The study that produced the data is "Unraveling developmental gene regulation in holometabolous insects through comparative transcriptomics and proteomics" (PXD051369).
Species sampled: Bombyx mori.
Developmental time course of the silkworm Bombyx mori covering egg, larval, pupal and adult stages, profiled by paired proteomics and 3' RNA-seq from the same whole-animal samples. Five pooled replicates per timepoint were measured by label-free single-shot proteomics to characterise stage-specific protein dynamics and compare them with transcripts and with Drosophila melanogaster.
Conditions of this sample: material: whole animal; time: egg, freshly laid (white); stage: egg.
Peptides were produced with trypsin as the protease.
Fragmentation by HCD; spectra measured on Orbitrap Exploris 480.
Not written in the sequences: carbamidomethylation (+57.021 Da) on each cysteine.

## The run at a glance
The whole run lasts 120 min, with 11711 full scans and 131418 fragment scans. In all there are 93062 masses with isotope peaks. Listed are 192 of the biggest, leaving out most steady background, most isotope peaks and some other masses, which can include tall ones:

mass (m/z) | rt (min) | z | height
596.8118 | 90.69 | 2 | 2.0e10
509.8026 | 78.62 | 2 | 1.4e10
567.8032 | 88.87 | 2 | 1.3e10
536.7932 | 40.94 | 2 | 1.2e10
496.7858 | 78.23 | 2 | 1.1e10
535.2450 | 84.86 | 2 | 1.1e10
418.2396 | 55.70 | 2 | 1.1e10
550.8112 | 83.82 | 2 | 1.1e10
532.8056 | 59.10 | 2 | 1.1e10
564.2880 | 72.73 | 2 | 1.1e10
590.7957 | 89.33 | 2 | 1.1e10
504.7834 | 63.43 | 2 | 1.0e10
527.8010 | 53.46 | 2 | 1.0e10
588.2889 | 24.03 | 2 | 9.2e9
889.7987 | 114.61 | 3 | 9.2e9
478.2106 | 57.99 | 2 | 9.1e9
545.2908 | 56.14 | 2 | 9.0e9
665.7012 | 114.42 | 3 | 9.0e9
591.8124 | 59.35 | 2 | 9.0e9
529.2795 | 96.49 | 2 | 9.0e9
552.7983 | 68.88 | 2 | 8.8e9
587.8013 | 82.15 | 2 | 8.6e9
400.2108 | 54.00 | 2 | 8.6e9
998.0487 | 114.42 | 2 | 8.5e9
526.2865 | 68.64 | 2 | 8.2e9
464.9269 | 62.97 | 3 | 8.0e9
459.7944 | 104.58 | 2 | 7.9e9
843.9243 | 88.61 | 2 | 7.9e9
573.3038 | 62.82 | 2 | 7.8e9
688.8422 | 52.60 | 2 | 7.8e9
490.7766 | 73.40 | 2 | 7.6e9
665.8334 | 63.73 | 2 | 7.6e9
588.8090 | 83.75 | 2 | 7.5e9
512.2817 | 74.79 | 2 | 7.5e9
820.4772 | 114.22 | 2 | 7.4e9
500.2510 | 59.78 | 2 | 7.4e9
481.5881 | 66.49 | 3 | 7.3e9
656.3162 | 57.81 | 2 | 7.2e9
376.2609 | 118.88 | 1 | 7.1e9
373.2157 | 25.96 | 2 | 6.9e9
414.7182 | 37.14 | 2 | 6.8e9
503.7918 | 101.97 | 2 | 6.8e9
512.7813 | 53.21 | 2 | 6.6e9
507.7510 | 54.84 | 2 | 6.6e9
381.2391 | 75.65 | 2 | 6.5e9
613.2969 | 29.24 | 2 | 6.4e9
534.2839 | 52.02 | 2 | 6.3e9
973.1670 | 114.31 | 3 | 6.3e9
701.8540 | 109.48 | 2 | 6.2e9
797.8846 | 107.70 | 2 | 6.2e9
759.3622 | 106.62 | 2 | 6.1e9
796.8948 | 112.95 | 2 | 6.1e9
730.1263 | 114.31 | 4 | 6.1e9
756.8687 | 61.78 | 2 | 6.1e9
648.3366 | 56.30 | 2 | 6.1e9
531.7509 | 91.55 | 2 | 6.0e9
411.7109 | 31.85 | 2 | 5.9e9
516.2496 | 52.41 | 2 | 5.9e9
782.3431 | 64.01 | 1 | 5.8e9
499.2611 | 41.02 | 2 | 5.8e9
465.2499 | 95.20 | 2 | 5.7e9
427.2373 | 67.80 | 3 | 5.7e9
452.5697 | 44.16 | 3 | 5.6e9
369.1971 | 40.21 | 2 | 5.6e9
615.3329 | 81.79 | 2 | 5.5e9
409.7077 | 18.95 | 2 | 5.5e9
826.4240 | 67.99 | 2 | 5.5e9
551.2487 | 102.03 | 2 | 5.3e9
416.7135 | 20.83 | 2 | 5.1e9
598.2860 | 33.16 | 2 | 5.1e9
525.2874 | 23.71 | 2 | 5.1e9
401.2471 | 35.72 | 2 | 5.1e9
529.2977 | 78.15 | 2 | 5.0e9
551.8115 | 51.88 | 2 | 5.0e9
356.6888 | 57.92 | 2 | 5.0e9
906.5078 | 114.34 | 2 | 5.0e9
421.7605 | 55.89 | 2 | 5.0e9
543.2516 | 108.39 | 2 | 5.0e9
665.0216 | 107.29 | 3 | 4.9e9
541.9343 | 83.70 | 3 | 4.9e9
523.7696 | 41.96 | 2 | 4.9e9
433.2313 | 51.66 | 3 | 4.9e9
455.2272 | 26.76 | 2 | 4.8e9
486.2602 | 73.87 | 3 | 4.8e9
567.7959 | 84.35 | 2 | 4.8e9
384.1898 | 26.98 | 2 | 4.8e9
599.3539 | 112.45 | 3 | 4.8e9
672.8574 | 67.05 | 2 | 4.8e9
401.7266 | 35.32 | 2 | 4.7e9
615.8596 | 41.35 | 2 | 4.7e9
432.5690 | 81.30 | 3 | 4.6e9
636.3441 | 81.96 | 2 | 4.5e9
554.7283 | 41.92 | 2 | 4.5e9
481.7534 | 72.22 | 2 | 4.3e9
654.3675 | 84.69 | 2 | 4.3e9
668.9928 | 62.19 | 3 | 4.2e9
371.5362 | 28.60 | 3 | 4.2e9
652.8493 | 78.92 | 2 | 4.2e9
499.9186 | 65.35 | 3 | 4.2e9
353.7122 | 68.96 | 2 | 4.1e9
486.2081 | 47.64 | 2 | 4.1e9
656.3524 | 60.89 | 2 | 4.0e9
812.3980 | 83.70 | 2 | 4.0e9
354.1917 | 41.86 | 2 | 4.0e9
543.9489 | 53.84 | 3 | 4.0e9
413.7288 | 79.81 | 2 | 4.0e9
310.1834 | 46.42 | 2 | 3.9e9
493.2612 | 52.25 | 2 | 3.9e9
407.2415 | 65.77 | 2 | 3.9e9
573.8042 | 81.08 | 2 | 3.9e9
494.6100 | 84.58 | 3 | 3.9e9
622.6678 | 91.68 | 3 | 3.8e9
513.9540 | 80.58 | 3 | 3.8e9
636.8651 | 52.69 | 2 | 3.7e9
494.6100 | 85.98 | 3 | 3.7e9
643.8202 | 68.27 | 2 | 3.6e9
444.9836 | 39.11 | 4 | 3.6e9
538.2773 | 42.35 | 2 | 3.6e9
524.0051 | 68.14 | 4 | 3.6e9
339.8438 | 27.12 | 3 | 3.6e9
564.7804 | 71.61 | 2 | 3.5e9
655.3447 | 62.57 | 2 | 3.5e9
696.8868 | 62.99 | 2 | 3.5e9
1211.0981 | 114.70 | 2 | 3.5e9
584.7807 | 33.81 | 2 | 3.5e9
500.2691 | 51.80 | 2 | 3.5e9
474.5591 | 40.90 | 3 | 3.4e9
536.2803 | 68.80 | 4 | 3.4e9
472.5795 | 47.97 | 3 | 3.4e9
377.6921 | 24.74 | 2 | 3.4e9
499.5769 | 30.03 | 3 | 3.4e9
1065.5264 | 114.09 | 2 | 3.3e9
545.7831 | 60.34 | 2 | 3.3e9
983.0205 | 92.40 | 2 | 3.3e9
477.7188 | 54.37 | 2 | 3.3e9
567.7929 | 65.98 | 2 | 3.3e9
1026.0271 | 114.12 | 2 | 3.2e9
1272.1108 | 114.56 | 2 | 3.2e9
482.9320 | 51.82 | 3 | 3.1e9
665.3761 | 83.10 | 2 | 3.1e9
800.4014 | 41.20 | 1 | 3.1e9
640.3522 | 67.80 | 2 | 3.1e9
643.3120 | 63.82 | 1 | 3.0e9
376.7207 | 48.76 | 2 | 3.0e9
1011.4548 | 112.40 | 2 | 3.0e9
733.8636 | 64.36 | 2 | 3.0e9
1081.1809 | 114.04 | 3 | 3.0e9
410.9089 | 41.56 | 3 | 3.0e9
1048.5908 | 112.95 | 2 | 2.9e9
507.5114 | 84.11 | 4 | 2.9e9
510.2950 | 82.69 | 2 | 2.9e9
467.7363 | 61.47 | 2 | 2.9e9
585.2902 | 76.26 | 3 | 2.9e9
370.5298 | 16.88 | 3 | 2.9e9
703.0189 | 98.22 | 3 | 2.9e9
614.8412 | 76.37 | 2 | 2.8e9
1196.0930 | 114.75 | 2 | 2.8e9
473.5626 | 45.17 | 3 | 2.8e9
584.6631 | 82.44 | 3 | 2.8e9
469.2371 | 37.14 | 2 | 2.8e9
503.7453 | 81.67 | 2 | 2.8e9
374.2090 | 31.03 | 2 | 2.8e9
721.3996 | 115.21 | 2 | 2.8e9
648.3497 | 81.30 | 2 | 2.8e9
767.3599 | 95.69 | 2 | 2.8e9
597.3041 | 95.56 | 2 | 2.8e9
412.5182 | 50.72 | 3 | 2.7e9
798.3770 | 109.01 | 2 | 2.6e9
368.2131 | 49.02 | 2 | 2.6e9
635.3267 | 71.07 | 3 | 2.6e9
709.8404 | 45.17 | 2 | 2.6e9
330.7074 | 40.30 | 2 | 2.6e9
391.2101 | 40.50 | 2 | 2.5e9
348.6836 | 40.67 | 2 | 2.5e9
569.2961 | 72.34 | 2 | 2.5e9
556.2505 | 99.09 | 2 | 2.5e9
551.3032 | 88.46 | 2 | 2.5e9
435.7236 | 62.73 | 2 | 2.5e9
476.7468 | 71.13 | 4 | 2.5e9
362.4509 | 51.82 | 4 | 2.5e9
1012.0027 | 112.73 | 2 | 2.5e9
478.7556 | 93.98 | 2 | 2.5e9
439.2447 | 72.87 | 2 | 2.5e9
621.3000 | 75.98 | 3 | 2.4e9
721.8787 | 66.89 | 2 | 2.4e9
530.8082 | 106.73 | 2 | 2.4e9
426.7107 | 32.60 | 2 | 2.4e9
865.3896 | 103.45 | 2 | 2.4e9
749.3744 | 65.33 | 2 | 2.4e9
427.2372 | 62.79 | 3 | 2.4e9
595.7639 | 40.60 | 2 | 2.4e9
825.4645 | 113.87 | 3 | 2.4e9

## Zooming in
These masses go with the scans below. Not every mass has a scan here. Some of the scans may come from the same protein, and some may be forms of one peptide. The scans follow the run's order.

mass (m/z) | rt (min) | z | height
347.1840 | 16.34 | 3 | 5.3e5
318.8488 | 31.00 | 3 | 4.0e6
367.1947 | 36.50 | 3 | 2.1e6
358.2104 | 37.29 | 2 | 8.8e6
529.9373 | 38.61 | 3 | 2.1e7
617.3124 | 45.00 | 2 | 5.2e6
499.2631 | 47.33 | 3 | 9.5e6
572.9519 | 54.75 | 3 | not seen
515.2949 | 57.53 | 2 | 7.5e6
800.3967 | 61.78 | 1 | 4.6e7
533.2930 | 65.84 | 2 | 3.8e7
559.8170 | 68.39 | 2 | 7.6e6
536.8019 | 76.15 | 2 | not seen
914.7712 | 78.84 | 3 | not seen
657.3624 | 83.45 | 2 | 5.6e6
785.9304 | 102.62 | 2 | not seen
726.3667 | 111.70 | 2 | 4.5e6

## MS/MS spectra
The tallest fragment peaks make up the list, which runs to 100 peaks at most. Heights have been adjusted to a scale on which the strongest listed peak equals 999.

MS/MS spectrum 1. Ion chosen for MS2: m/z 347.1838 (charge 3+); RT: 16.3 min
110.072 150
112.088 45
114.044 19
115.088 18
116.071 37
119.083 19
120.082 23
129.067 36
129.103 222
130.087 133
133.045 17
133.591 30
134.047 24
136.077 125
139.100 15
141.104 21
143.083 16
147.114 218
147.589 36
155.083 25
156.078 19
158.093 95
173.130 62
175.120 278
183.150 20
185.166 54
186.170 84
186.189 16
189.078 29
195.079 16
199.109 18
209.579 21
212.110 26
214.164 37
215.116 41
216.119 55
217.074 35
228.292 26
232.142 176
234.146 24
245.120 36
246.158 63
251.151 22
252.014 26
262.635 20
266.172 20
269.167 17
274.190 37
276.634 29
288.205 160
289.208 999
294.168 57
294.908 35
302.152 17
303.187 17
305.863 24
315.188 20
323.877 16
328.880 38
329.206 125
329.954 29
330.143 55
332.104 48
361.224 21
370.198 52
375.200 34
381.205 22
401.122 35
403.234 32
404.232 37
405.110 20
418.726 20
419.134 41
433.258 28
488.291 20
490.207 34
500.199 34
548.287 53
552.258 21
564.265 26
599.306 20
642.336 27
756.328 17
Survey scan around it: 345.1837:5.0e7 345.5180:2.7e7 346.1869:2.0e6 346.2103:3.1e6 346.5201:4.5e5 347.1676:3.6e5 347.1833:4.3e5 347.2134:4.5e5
Suggested sequence: RHEELEAR 99%
Protein: Karst (A0A8R2M7B4)
Fragment ions: 110.072: immonium H, 112.088: immonium R-17, 147.589: b2^2, 158.093: y1-17, 175.120: y1, 212.110: b3^2, 246.158: y2, 266.172: a2, 276.634: b4^2, 294.168: b2, 375.200: y3, 488.291: y4, 552.258: b4, 599.306: y5-18

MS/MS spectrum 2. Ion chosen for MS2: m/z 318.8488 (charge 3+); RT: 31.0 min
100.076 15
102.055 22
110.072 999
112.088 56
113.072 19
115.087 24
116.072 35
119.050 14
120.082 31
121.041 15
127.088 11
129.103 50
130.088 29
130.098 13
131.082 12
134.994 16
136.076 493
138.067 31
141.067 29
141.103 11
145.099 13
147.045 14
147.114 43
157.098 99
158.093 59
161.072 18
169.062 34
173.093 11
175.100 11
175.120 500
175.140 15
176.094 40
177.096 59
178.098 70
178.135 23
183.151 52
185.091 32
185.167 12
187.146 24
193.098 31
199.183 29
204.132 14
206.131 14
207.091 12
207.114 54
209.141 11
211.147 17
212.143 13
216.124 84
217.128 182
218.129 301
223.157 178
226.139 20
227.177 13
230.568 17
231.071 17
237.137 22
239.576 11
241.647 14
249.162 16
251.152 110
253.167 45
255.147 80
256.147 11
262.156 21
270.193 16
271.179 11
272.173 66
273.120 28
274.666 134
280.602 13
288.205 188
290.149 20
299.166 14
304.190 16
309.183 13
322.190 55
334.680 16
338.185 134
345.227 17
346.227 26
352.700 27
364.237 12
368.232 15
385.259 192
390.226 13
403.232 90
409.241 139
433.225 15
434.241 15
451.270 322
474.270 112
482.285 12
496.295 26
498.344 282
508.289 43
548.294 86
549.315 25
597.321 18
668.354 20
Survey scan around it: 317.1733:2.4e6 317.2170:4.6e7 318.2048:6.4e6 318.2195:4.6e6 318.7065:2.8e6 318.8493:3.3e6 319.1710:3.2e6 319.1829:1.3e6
Suggested sequence: ATLADHVAR picked at isotope +1 50%; HLRPEFR 20%; something unlisted 30%
More than one peptide fits the precursor and some of the fragments.
Protein: Interferon-related developmental regulator 2 (A0A8R2M6I8), if the peptide is right
Fragment ions for the first candidate: 110.072: immonium H, 112.088: immonium R-17, 145.099: a2, 158.093: y1-17, 173.093: b2, 175.120: y1, 241.647: y4^2, 334.680: y6^2, 345.227: y3, 482.285: y4, 668.354: y6

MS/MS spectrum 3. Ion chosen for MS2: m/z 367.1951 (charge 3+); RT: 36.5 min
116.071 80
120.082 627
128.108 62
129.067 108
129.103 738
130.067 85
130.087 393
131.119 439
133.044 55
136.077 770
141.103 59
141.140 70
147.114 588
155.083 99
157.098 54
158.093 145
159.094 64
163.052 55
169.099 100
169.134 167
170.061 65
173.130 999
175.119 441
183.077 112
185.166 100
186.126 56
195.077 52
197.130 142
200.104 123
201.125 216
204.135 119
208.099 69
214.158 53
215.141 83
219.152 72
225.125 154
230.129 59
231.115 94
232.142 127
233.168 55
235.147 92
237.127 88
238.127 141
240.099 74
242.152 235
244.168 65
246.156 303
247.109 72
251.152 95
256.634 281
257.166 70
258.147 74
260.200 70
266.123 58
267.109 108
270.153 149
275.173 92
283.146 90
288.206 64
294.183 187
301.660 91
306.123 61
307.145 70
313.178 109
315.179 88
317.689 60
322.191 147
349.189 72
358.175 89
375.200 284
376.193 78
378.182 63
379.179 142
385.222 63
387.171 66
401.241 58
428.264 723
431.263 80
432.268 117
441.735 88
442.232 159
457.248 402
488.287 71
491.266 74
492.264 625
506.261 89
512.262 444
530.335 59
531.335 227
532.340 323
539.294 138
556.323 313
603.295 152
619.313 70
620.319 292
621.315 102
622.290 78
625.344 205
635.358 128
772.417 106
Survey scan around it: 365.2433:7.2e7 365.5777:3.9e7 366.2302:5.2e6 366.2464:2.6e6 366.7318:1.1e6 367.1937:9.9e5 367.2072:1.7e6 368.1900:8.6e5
Suggested sequence: AQQFLHEAR 99%
Protein: Karst (A0A8R2M7B4)
Fragment ions: 120.082: immonium F, 158.093: y1-17, 175.119: y1, 183.077: b2-17, 200.104: b2, 246.156: y2, 256.634: y4^2, 313.178: y5^2, 358.175: y3-17, 375.200: y3, 441.735: y7-18^2, 442.232: y7-17^2, 506.261: y8-17^2, 512.262: y4, 625.344: y5, 772.417: y6

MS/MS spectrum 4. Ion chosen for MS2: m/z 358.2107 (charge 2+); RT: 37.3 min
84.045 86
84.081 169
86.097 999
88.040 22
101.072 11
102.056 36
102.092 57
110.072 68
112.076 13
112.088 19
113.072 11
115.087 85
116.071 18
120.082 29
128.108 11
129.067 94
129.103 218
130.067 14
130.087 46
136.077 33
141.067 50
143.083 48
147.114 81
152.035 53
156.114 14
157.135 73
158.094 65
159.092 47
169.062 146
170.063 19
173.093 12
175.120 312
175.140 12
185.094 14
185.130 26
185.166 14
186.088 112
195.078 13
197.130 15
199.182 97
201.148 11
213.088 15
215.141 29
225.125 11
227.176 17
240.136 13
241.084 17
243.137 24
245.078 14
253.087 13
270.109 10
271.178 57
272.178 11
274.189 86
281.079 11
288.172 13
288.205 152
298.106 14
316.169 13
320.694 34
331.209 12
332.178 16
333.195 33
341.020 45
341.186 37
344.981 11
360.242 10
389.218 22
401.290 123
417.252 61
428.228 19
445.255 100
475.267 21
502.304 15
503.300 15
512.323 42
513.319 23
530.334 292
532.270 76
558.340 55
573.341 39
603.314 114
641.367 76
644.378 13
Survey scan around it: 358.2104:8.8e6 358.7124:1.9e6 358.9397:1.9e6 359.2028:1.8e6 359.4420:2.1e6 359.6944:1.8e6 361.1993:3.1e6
Suggested sequence: AAALDVR 90%
Protein: Interferon-related developmental regulator 2 (A0A8R2M6I8)
Fragment ions: 86.097: immonium L/I, 88.040: immonium D, 112.088: immonium R-17, 115.087: a2, 143.083: b2, 158.094: y1-17, 175.120: y1, 274.189: y2, 389.218: y3, 502.304: y4, 573.341: y5, 644.378: y6

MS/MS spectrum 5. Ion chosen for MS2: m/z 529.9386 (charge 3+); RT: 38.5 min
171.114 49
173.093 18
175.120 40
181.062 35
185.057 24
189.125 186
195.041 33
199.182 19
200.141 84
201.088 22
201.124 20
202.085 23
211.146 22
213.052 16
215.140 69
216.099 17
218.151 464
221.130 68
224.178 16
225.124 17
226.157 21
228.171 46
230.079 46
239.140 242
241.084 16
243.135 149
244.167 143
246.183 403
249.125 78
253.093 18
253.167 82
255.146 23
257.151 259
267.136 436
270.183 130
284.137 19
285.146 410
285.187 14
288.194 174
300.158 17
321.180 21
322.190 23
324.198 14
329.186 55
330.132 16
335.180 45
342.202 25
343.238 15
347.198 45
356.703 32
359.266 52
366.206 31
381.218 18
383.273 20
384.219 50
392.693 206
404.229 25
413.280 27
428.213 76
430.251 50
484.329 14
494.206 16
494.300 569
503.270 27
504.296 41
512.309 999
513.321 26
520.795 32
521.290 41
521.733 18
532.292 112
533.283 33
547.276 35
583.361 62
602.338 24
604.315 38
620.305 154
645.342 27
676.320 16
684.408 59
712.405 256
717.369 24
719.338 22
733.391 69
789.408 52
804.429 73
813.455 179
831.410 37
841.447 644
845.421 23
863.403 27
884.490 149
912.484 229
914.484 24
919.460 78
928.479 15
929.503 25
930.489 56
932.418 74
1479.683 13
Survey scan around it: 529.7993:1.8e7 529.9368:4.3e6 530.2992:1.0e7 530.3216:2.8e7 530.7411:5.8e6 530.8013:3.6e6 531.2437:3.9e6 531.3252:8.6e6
Suggested sequence: unidentified

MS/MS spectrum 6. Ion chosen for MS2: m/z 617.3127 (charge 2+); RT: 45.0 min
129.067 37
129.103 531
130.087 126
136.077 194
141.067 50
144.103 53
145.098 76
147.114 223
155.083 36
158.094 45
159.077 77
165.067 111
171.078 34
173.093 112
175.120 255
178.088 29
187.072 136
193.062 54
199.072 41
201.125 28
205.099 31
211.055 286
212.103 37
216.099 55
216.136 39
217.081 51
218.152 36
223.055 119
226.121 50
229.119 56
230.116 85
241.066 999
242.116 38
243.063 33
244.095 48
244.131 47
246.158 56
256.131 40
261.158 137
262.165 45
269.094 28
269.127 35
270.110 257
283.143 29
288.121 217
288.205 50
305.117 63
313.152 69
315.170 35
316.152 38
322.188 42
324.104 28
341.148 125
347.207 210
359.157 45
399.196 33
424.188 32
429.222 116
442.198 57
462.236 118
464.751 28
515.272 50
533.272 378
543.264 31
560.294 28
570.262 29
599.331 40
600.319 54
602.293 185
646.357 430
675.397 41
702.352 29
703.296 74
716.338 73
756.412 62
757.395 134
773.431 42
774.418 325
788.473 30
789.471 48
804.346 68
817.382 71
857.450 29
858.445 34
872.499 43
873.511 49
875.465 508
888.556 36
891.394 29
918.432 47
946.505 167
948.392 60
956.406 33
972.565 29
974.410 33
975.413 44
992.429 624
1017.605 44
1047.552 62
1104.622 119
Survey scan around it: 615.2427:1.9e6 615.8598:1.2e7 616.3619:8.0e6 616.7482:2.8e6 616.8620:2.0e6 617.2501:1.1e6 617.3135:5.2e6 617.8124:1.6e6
Suggested sequence: ADTATQLADTAR 99%
Protein: Karst (A0A8R2M7B4)
Fragment ions: 158.094: y1-17, 159.077: a2, 175.120: y1, 187.072: b2, 246.158: y2, 270.110: b3-18, 288.121: b3, 315.170: y6-17^2, 341.148: b4-18, 347.207: y3, 359.157: b4, 442.198: b5-18, 462.236: y4, 464.751: y9-18^2, 515.272: y10-18^2, 533.272: y5, 570.262: b6-18, 646.357: y6, 756.412: y7-18, 757.395: y7-17, 774.418: y7, 857.450: y8-18, 858.445: y8-17, 875.465: y8, 946.505: y9, 1047.552: y10

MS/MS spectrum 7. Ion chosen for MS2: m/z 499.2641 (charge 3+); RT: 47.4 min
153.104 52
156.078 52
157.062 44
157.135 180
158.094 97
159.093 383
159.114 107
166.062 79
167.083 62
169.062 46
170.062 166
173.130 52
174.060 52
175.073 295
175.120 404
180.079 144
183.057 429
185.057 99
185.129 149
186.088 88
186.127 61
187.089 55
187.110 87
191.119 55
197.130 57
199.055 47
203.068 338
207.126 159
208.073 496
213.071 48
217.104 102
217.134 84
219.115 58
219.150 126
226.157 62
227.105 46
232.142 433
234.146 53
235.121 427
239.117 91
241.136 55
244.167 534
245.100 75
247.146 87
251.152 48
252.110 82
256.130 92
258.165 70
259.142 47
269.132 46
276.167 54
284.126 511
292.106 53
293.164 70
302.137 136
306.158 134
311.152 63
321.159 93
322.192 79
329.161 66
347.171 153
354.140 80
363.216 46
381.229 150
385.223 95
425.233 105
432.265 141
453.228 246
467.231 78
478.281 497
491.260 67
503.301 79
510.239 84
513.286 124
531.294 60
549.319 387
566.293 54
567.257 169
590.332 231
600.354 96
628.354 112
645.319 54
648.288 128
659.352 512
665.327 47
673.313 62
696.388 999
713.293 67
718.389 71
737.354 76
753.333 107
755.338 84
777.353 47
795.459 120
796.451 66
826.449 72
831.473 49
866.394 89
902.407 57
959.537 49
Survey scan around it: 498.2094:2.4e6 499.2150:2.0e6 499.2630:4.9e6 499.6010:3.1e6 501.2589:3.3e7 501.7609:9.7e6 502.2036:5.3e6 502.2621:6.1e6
Suggested sequence: WVNHQLQSAGVTR 90%
Protein: Homeostasis protein (IHoP, A0A1Q0AL85)
Fragment ions: 158.094: y1-17, 159.093: immonium W, 175.120: y1, 258.165: a2, 259.142: y2-17, 269.132: b4^2, 276.167: y2, 432.265: y4, 503.301: y5, 590.332: y6, 648.288: b5-17, 665.327: b5, 718.389: y7, 831.473: y8, 959.537: y9
Likely co-fragmented peptide: DSVFAPHPK [z=2] - 203.068: b2, 244.167: y2, 302.137: b3, 381.229: y3, 478.281: y4, 549.319: y5, 696.388: y6, 795.459: y7

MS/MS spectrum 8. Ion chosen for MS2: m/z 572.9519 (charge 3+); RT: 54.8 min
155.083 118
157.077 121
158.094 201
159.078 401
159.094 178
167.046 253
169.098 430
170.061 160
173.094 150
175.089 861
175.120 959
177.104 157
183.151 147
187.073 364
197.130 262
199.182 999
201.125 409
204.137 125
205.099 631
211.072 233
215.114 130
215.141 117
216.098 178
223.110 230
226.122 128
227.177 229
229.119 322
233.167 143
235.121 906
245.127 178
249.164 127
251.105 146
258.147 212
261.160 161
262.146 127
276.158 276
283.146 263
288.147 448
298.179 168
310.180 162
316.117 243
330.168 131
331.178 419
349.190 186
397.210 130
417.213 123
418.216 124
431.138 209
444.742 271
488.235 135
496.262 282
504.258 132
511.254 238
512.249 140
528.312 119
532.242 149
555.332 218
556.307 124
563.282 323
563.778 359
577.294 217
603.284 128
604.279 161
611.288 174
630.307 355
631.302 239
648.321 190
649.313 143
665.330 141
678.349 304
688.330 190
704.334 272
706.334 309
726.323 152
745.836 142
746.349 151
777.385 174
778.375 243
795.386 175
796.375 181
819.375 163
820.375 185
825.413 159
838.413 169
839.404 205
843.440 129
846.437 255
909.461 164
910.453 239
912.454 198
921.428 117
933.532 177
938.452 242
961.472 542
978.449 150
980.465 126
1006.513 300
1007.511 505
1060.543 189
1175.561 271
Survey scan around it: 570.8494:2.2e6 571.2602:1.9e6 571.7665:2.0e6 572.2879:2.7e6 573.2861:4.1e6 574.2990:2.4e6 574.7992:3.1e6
Suggested sequence: LLDAEDVDTTRPDEK 90%
Protein: Karst (A0A8R2M7B4)
Fragment ions: 199.182: a2, 227.177: b2, 258.147: y2-18, 276.158: y2, 488.235: y4, 688.330: y12^2, 745.836: y13^2, 846.437: y7, 961.472: y8, 1060.543: y9, 1175.561: y10

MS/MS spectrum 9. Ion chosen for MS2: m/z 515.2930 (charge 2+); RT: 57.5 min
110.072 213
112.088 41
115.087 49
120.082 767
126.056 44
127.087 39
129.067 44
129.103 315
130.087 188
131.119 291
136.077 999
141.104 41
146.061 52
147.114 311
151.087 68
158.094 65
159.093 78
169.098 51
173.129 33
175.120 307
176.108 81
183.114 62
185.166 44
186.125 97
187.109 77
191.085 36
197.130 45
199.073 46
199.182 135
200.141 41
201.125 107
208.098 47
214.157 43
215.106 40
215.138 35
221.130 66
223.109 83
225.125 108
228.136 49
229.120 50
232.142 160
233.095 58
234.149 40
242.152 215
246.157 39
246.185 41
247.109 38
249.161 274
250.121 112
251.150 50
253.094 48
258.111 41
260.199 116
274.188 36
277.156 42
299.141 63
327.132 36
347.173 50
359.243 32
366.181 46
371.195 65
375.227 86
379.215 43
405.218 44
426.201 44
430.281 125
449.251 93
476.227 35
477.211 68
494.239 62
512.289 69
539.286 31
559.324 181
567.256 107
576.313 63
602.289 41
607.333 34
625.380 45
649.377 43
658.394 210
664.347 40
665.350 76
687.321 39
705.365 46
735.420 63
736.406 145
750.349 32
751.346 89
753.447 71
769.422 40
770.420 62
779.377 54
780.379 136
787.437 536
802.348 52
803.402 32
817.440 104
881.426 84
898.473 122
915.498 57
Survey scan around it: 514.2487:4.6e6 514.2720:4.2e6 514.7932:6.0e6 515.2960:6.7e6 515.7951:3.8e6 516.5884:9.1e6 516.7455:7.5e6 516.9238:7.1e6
Suggested sequence: LQEVEALAR picked at isotope +1 99%
Protein: Karst (A0A8R2M7B4)
Fragment ions: 112.088: immonium R-17, 158.094: y1-17, 175.120: y1, 214.157: a2, 225.125: b2-17, 242.152: b2, 246.157: y2, 359.243: y3, 371.195: b3, 430.281: y4, 449.251: y8-18^2, 559.324: y5, 658.394: y6, 769.422: y7-18, 770.420: y7-18 isotope, 787.437: y7, 898.473: y8-17, 915.498: y8

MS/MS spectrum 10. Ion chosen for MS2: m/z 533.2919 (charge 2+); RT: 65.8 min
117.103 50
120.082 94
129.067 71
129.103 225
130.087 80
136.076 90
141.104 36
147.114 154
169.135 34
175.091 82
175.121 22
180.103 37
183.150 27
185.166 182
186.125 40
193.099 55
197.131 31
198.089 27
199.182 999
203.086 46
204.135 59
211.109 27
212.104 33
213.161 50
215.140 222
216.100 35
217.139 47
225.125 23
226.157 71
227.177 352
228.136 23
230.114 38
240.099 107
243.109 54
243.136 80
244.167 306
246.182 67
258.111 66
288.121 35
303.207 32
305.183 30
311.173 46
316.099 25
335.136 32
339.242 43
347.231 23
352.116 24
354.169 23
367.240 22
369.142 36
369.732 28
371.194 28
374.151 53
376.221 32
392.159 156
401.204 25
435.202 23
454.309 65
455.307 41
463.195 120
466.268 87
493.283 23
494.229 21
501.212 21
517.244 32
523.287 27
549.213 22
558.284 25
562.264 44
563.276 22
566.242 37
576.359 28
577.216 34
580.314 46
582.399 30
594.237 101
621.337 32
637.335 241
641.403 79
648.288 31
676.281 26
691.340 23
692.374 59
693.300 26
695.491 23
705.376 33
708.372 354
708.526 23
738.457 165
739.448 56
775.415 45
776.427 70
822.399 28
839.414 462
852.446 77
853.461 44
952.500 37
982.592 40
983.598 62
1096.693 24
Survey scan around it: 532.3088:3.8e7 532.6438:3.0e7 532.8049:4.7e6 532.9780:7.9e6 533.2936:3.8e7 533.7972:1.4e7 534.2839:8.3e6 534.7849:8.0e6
Suggested sequence: LLMEERFK 45%; something unlisted 55%
Protein: adenylate cyclase (A0A8R2CA08), if the peptide is right
Fragment ions: 120.082: immonium F, 129.103: y1-18, 130.087: y1-17, 147.114: y1, 199.182: a2, 227.177: b2, 562.264: int. EERF, 691.340: y5-17, 708.372: y5, 839.414: y6, 952.500: y7
Likely co-fragmented peptide: IEQELGTEIKPIPK [z=3] - 243.136: b2, 244.167: y2, 371.194: b3, 454.309: y4, 582.399: y5, 695.491: y6

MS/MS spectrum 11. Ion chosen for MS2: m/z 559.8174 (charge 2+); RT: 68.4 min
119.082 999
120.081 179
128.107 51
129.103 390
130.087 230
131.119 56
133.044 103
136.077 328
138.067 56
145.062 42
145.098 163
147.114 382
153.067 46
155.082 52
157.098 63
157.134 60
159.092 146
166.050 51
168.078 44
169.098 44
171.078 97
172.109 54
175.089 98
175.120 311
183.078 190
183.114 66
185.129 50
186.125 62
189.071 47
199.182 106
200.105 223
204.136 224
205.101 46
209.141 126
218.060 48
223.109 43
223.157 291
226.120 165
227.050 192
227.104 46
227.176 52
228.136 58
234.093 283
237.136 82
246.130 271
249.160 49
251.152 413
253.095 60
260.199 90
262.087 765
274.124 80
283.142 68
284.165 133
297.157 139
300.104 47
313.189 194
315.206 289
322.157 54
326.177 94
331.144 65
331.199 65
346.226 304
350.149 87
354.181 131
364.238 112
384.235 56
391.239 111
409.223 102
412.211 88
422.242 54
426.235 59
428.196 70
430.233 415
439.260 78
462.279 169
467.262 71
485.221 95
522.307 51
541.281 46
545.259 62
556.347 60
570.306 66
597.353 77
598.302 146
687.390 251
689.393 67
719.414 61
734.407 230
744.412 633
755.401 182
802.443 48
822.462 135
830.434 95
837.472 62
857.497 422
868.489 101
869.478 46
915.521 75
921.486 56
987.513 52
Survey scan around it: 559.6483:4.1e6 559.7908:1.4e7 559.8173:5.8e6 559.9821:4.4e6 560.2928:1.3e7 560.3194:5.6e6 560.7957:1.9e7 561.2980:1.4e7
Suggested sequence: HLLPIDPEGK 99%
Protein: Homeostasis protein (IHoP, A0A1Q0AL85)
Fragment ions: 129.103: y1-18, 130.087: y1-17, 147.114: y1, 186.125: y2-18, 204.136: y2, 223.157: a2, 251.152: b2, 346.226: b3-18, 364.238: b3, 426.235: y8-17^2, 430.233: y4, 545.259: y5, 689.393: b6, 755.401: y7, 868.489: y8
Likely co-fragmented peptide: TCLGPQAMLK [z=2] - 260.199: y2, 262.087: b2, 391.239: y3, 462.279: y4, 687.390: y6, 744.412: y7, 857.497: y8

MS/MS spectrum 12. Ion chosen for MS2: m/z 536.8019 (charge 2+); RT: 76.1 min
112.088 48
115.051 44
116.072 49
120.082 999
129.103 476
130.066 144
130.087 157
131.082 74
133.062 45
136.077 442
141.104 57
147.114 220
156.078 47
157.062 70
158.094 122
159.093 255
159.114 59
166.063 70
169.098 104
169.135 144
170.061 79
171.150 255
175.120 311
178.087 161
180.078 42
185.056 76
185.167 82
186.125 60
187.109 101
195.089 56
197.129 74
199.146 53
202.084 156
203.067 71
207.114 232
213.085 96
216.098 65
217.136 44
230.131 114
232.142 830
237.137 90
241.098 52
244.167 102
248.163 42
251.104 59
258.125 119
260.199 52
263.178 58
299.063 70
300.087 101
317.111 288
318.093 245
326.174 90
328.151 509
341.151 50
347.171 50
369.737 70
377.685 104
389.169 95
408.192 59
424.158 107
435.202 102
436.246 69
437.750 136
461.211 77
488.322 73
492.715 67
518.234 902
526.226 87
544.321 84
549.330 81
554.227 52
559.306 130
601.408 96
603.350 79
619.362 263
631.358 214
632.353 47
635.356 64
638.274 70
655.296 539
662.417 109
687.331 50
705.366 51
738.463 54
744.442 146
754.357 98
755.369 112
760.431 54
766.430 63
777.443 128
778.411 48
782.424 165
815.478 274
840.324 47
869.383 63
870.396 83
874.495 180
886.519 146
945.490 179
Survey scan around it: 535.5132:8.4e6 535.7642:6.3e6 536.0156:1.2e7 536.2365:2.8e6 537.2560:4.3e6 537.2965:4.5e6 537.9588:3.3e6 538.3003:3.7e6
Suggested sequence: WAALSGALQR 90%
Protein: Karst (A0A8R2M7B4)
Fragment ions: 112.088: immonium R-17, 158.094: y1-17, 159.093: immonium W, 175.120: y1, 230.131: a2, 258.125: b2, 544.321: y5, 631.358: y6, 744.442: y7, 815.478: y8, 886.519: y9

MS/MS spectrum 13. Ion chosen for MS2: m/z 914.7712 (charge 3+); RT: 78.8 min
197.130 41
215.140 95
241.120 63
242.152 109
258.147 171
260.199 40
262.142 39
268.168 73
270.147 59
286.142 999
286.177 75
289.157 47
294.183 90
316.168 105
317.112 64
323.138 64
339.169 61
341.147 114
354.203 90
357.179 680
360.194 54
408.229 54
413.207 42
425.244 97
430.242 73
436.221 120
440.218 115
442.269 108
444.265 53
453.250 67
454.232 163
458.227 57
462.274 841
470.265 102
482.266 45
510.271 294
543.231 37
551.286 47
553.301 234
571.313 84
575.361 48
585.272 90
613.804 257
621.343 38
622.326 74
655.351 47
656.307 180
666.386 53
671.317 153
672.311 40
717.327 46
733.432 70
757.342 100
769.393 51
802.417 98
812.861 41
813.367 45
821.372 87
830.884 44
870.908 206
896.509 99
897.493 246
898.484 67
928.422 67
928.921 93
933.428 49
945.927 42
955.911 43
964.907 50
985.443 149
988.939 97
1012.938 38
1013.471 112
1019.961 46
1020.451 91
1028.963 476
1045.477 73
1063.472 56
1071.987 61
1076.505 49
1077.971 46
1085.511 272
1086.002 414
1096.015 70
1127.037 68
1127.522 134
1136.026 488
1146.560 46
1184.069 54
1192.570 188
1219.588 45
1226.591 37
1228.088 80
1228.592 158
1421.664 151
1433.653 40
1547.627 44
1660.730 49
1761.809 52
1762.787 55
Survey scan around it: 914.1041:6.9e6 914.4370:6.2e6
Suggested sequence: no peptide assigned

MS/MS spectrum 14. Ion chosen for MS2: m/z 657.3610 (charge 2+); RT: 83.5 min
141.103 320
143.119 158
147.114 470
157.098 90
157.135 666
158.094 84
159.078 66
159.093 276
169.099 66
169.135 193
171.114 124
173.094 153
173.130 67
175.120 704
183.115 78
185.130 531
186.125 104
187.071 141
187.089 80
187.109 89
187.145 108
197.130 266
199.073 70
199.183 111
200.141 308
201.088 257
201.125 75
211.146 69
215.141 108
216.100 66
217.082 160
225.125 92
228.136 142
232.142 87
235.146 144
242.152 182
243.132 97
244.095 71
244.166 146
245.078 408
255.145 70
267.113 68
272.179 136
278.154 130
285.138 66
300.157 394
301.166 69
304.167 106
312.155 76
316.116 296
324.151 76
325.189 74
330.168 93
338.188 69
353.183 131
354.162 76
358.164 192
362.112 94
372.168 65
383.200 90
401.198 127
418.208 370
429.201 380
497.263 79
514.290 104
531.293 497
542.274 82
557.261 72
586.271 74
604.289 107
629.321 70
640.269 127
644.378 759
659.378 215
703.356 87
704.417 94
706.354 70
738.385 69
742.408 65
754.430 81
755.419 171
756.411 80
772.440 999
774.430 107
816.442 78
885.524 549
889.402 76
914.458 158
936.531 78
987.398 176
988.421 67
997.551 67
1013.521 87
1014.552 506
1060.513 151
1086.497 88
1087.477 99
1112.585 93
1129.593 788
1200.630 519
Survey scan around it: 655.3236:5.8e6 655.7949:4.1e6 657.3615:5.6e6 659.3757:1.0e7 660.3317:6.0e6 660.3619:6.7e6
Suggested sequence: IADELQLINER 99%
Protein: Karst (A0A8R2M7B4)
Fragment ions: 157.135: a2, 158.094: y1-17, 175.120: y1, 185.130: b2, 200.141: int. IN-28, 216.100: int. NE-28, 217.082: int. DE-28, 228.136: int. IN, 242.152: int. LQ, 244.095: int. NE, 245.078: int. DE, 300.157: b3, 304.167: y2, 316.116: int. ADE, 358.164: int. DEL, 418.208: y3, 429.201: b4, 531.293: y4, 644.378: y5, 754.430: y6-18, 772.440: y6, 885.524: y7, 1129.593: y9, 1200.630: y10

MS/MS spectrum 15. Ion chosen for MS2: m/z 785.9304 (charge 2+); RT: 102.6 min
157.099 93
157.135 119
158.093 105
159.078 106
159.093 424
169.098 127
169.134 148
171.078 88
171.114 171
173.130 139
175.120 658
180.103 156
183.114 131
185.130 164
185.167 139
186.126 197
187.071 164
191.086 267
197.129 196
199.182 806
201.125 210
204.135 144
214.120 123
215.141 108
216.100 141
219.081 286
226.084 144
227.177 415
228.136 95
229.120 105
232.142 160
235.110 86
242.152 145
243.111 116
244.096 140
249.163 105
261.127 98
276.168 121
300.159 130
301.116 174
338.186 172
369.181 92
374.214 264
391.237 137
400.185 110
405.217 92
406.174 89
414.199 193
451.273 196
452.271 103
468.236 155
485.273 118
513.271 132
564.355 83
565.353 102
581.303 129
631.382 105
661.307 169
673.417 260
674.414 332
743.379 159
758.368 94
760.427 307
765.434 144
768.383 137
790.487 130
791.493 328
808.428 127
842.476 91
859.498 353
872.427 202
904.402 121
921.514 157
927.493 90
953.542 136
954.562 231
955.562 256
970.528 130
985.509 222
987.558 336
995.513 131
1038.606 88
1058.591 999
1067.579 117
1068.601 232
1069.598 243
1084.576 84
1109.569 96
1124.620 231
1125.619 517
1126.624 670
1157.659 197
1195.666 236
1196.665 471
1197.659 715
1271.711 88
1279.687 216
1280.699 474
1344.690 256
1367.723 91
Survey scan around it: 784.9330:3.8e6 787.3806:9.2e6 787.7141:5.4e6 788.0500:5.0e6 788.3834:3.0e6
Suggested sequence: LGENVAQVEELITR 99%
Protein: Karst (A0A8R2M7B4)
Fragment ions: 158.093: y1-17, 171.114: b2, 175.120: y1, 276.168: y2, 300.159: b3, 301.116: int. GEN, 400.185: int. GENV, 414.199: b4, 485.273: y8-18^2, 513.271: b5, 631.382: y5, 760.427: y6, 842.476: y7-17, 859.498: y7, 970.528: y8-17, 987.558: y8, 1058.591: y9, 1157.659: y10, 1271.711: y11

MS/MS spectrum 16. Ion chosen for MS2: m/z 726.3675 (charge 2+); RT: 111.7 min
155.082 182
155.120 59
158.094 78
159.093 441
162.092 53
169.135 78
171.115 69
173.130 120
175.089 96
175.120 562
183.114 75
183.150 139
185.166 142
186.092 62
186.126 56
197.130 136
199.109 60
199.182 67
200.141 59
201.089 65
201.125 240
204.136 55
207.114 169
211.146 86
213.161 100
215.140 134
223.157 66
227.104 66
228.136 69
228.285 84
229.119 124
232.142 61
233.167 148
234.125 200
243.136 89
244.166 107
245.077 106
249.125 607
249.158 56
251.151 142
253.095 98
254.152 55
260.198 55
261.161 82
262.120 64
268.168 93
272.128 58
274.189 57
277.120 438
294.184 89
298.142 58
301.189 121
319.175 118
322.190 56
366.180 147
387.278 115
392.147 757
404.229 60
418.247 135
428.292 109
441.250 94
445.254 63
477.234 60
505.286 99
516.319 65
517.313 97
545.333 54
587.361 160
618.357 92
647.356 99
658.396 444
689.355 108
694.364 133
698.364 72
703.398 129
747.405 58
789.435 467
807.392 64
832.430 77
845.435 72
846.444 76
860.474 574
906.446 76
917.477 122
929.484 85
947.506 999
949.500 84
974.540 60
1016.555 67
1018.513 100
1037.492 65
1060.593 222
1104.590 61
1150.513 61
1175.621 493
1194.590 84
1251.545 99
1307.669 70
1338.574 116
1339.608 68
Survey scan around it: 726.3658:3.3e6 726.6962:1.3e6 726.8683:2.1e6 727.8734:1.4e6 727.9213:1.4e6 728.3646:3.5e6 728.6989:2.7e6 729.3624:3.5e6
Suggested sequence: FEDLSAMAAELVR 99%
Protein: Karst (A0A8R2M7B4)
Fragment ions: 158.094: y1-17, 173.130: int. LS-28, 175.120: y1, 183.114: int. LS-18, 185.166: int. LV-28, 201.089: int. AE, 201.125: int. LS, 213.161: int. LV, 215.140: int. EL-28, 229.119: int. DL, 243.136: int. EL, 245.077: int. ED, 249.125: a2, 272.128: int. AAE, 274.189: y2, 277.120: b2, 387.278: y3, 392.147: b3, 516.319: y4, 587.361: y5, 658.396: y6, 789.435: y7, 860.474: y8, 947.506: y9, 1060.593: y10, 1175.621: y11

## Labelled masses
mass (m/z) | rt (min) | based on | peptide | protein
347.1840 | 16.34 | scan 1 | RHEELEAR | Karst (A0A8R2M7B4)
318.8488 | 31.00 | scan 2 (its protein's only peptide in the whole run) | ATLADHVAR picked at isotope +1 (only a guess) | Interferon-related developmental regulator 2 (A0A8R2M6I8), if the peptide is right (rests on one peptide)
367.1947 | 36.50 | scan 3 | AQQFLHEAR | Karst (A0A8R2M7B4)
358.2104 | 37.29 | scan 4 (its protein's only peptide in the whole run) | AAALDVR | Interferon-related developmental regulator 2 (A0A8R2M6I8) (rests on one peptide)
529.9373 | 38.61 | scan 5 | unlabelled | -
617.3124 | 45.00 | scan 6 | ADTATQLADTAR | Karst (A0A8R2M7B4)
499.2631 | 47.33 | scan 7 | WVNHQLQSAGVTR | IHoP
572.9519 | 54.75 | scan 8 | LLDAEDVDTTRPDEK | Karst (A0A8R2M7B4)
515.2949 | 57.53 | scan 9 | LQEVEALAR picked at isotope +1 | Karst (A0A8R2M7B4)
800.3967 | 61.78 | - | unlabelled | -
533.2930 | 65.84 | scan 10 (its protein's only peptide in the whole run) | LLMEERFK (only a guess) | adenylate cyclase (A0A8R2CA08), if the peptide is right (rests on one peptide)
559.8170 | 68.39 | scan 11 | HLLPIDPEGK | IHoP
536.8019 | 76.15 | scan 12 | WAALSGALQR | Karst (A0A8R2M7B4)
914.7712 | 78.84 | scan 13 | unlabelled | -
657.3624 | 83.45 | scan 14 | IADELQLINER | Karst (A0A8R2M7B4)
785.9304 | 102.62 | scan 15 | LGENVAQVEELITR | Karst (A0A8R2M7B4)
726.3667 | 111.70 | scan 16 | FEDLSAMAAELVR | Karst (A0A8R2M7B4)

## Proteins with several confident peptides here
- Scans 1, 3, 6, 8, 9, 12, 14, 15 and 16: 9 peptides of Karst (A0A8R2M7B4). These scans cover residues 262-276, 490-502, 1364-1371, 1748-1756, 2249-2259, 2337-2345, 2471-2480, 2948-2959 and 3559-3572 of its 4123 residues.
- Scans 7 and 11: 2 peptides of Homeostasis protein (IHoP, A0A1Q0AL85). These scans cover residues 155-164 and 286-298 of its 693 residues.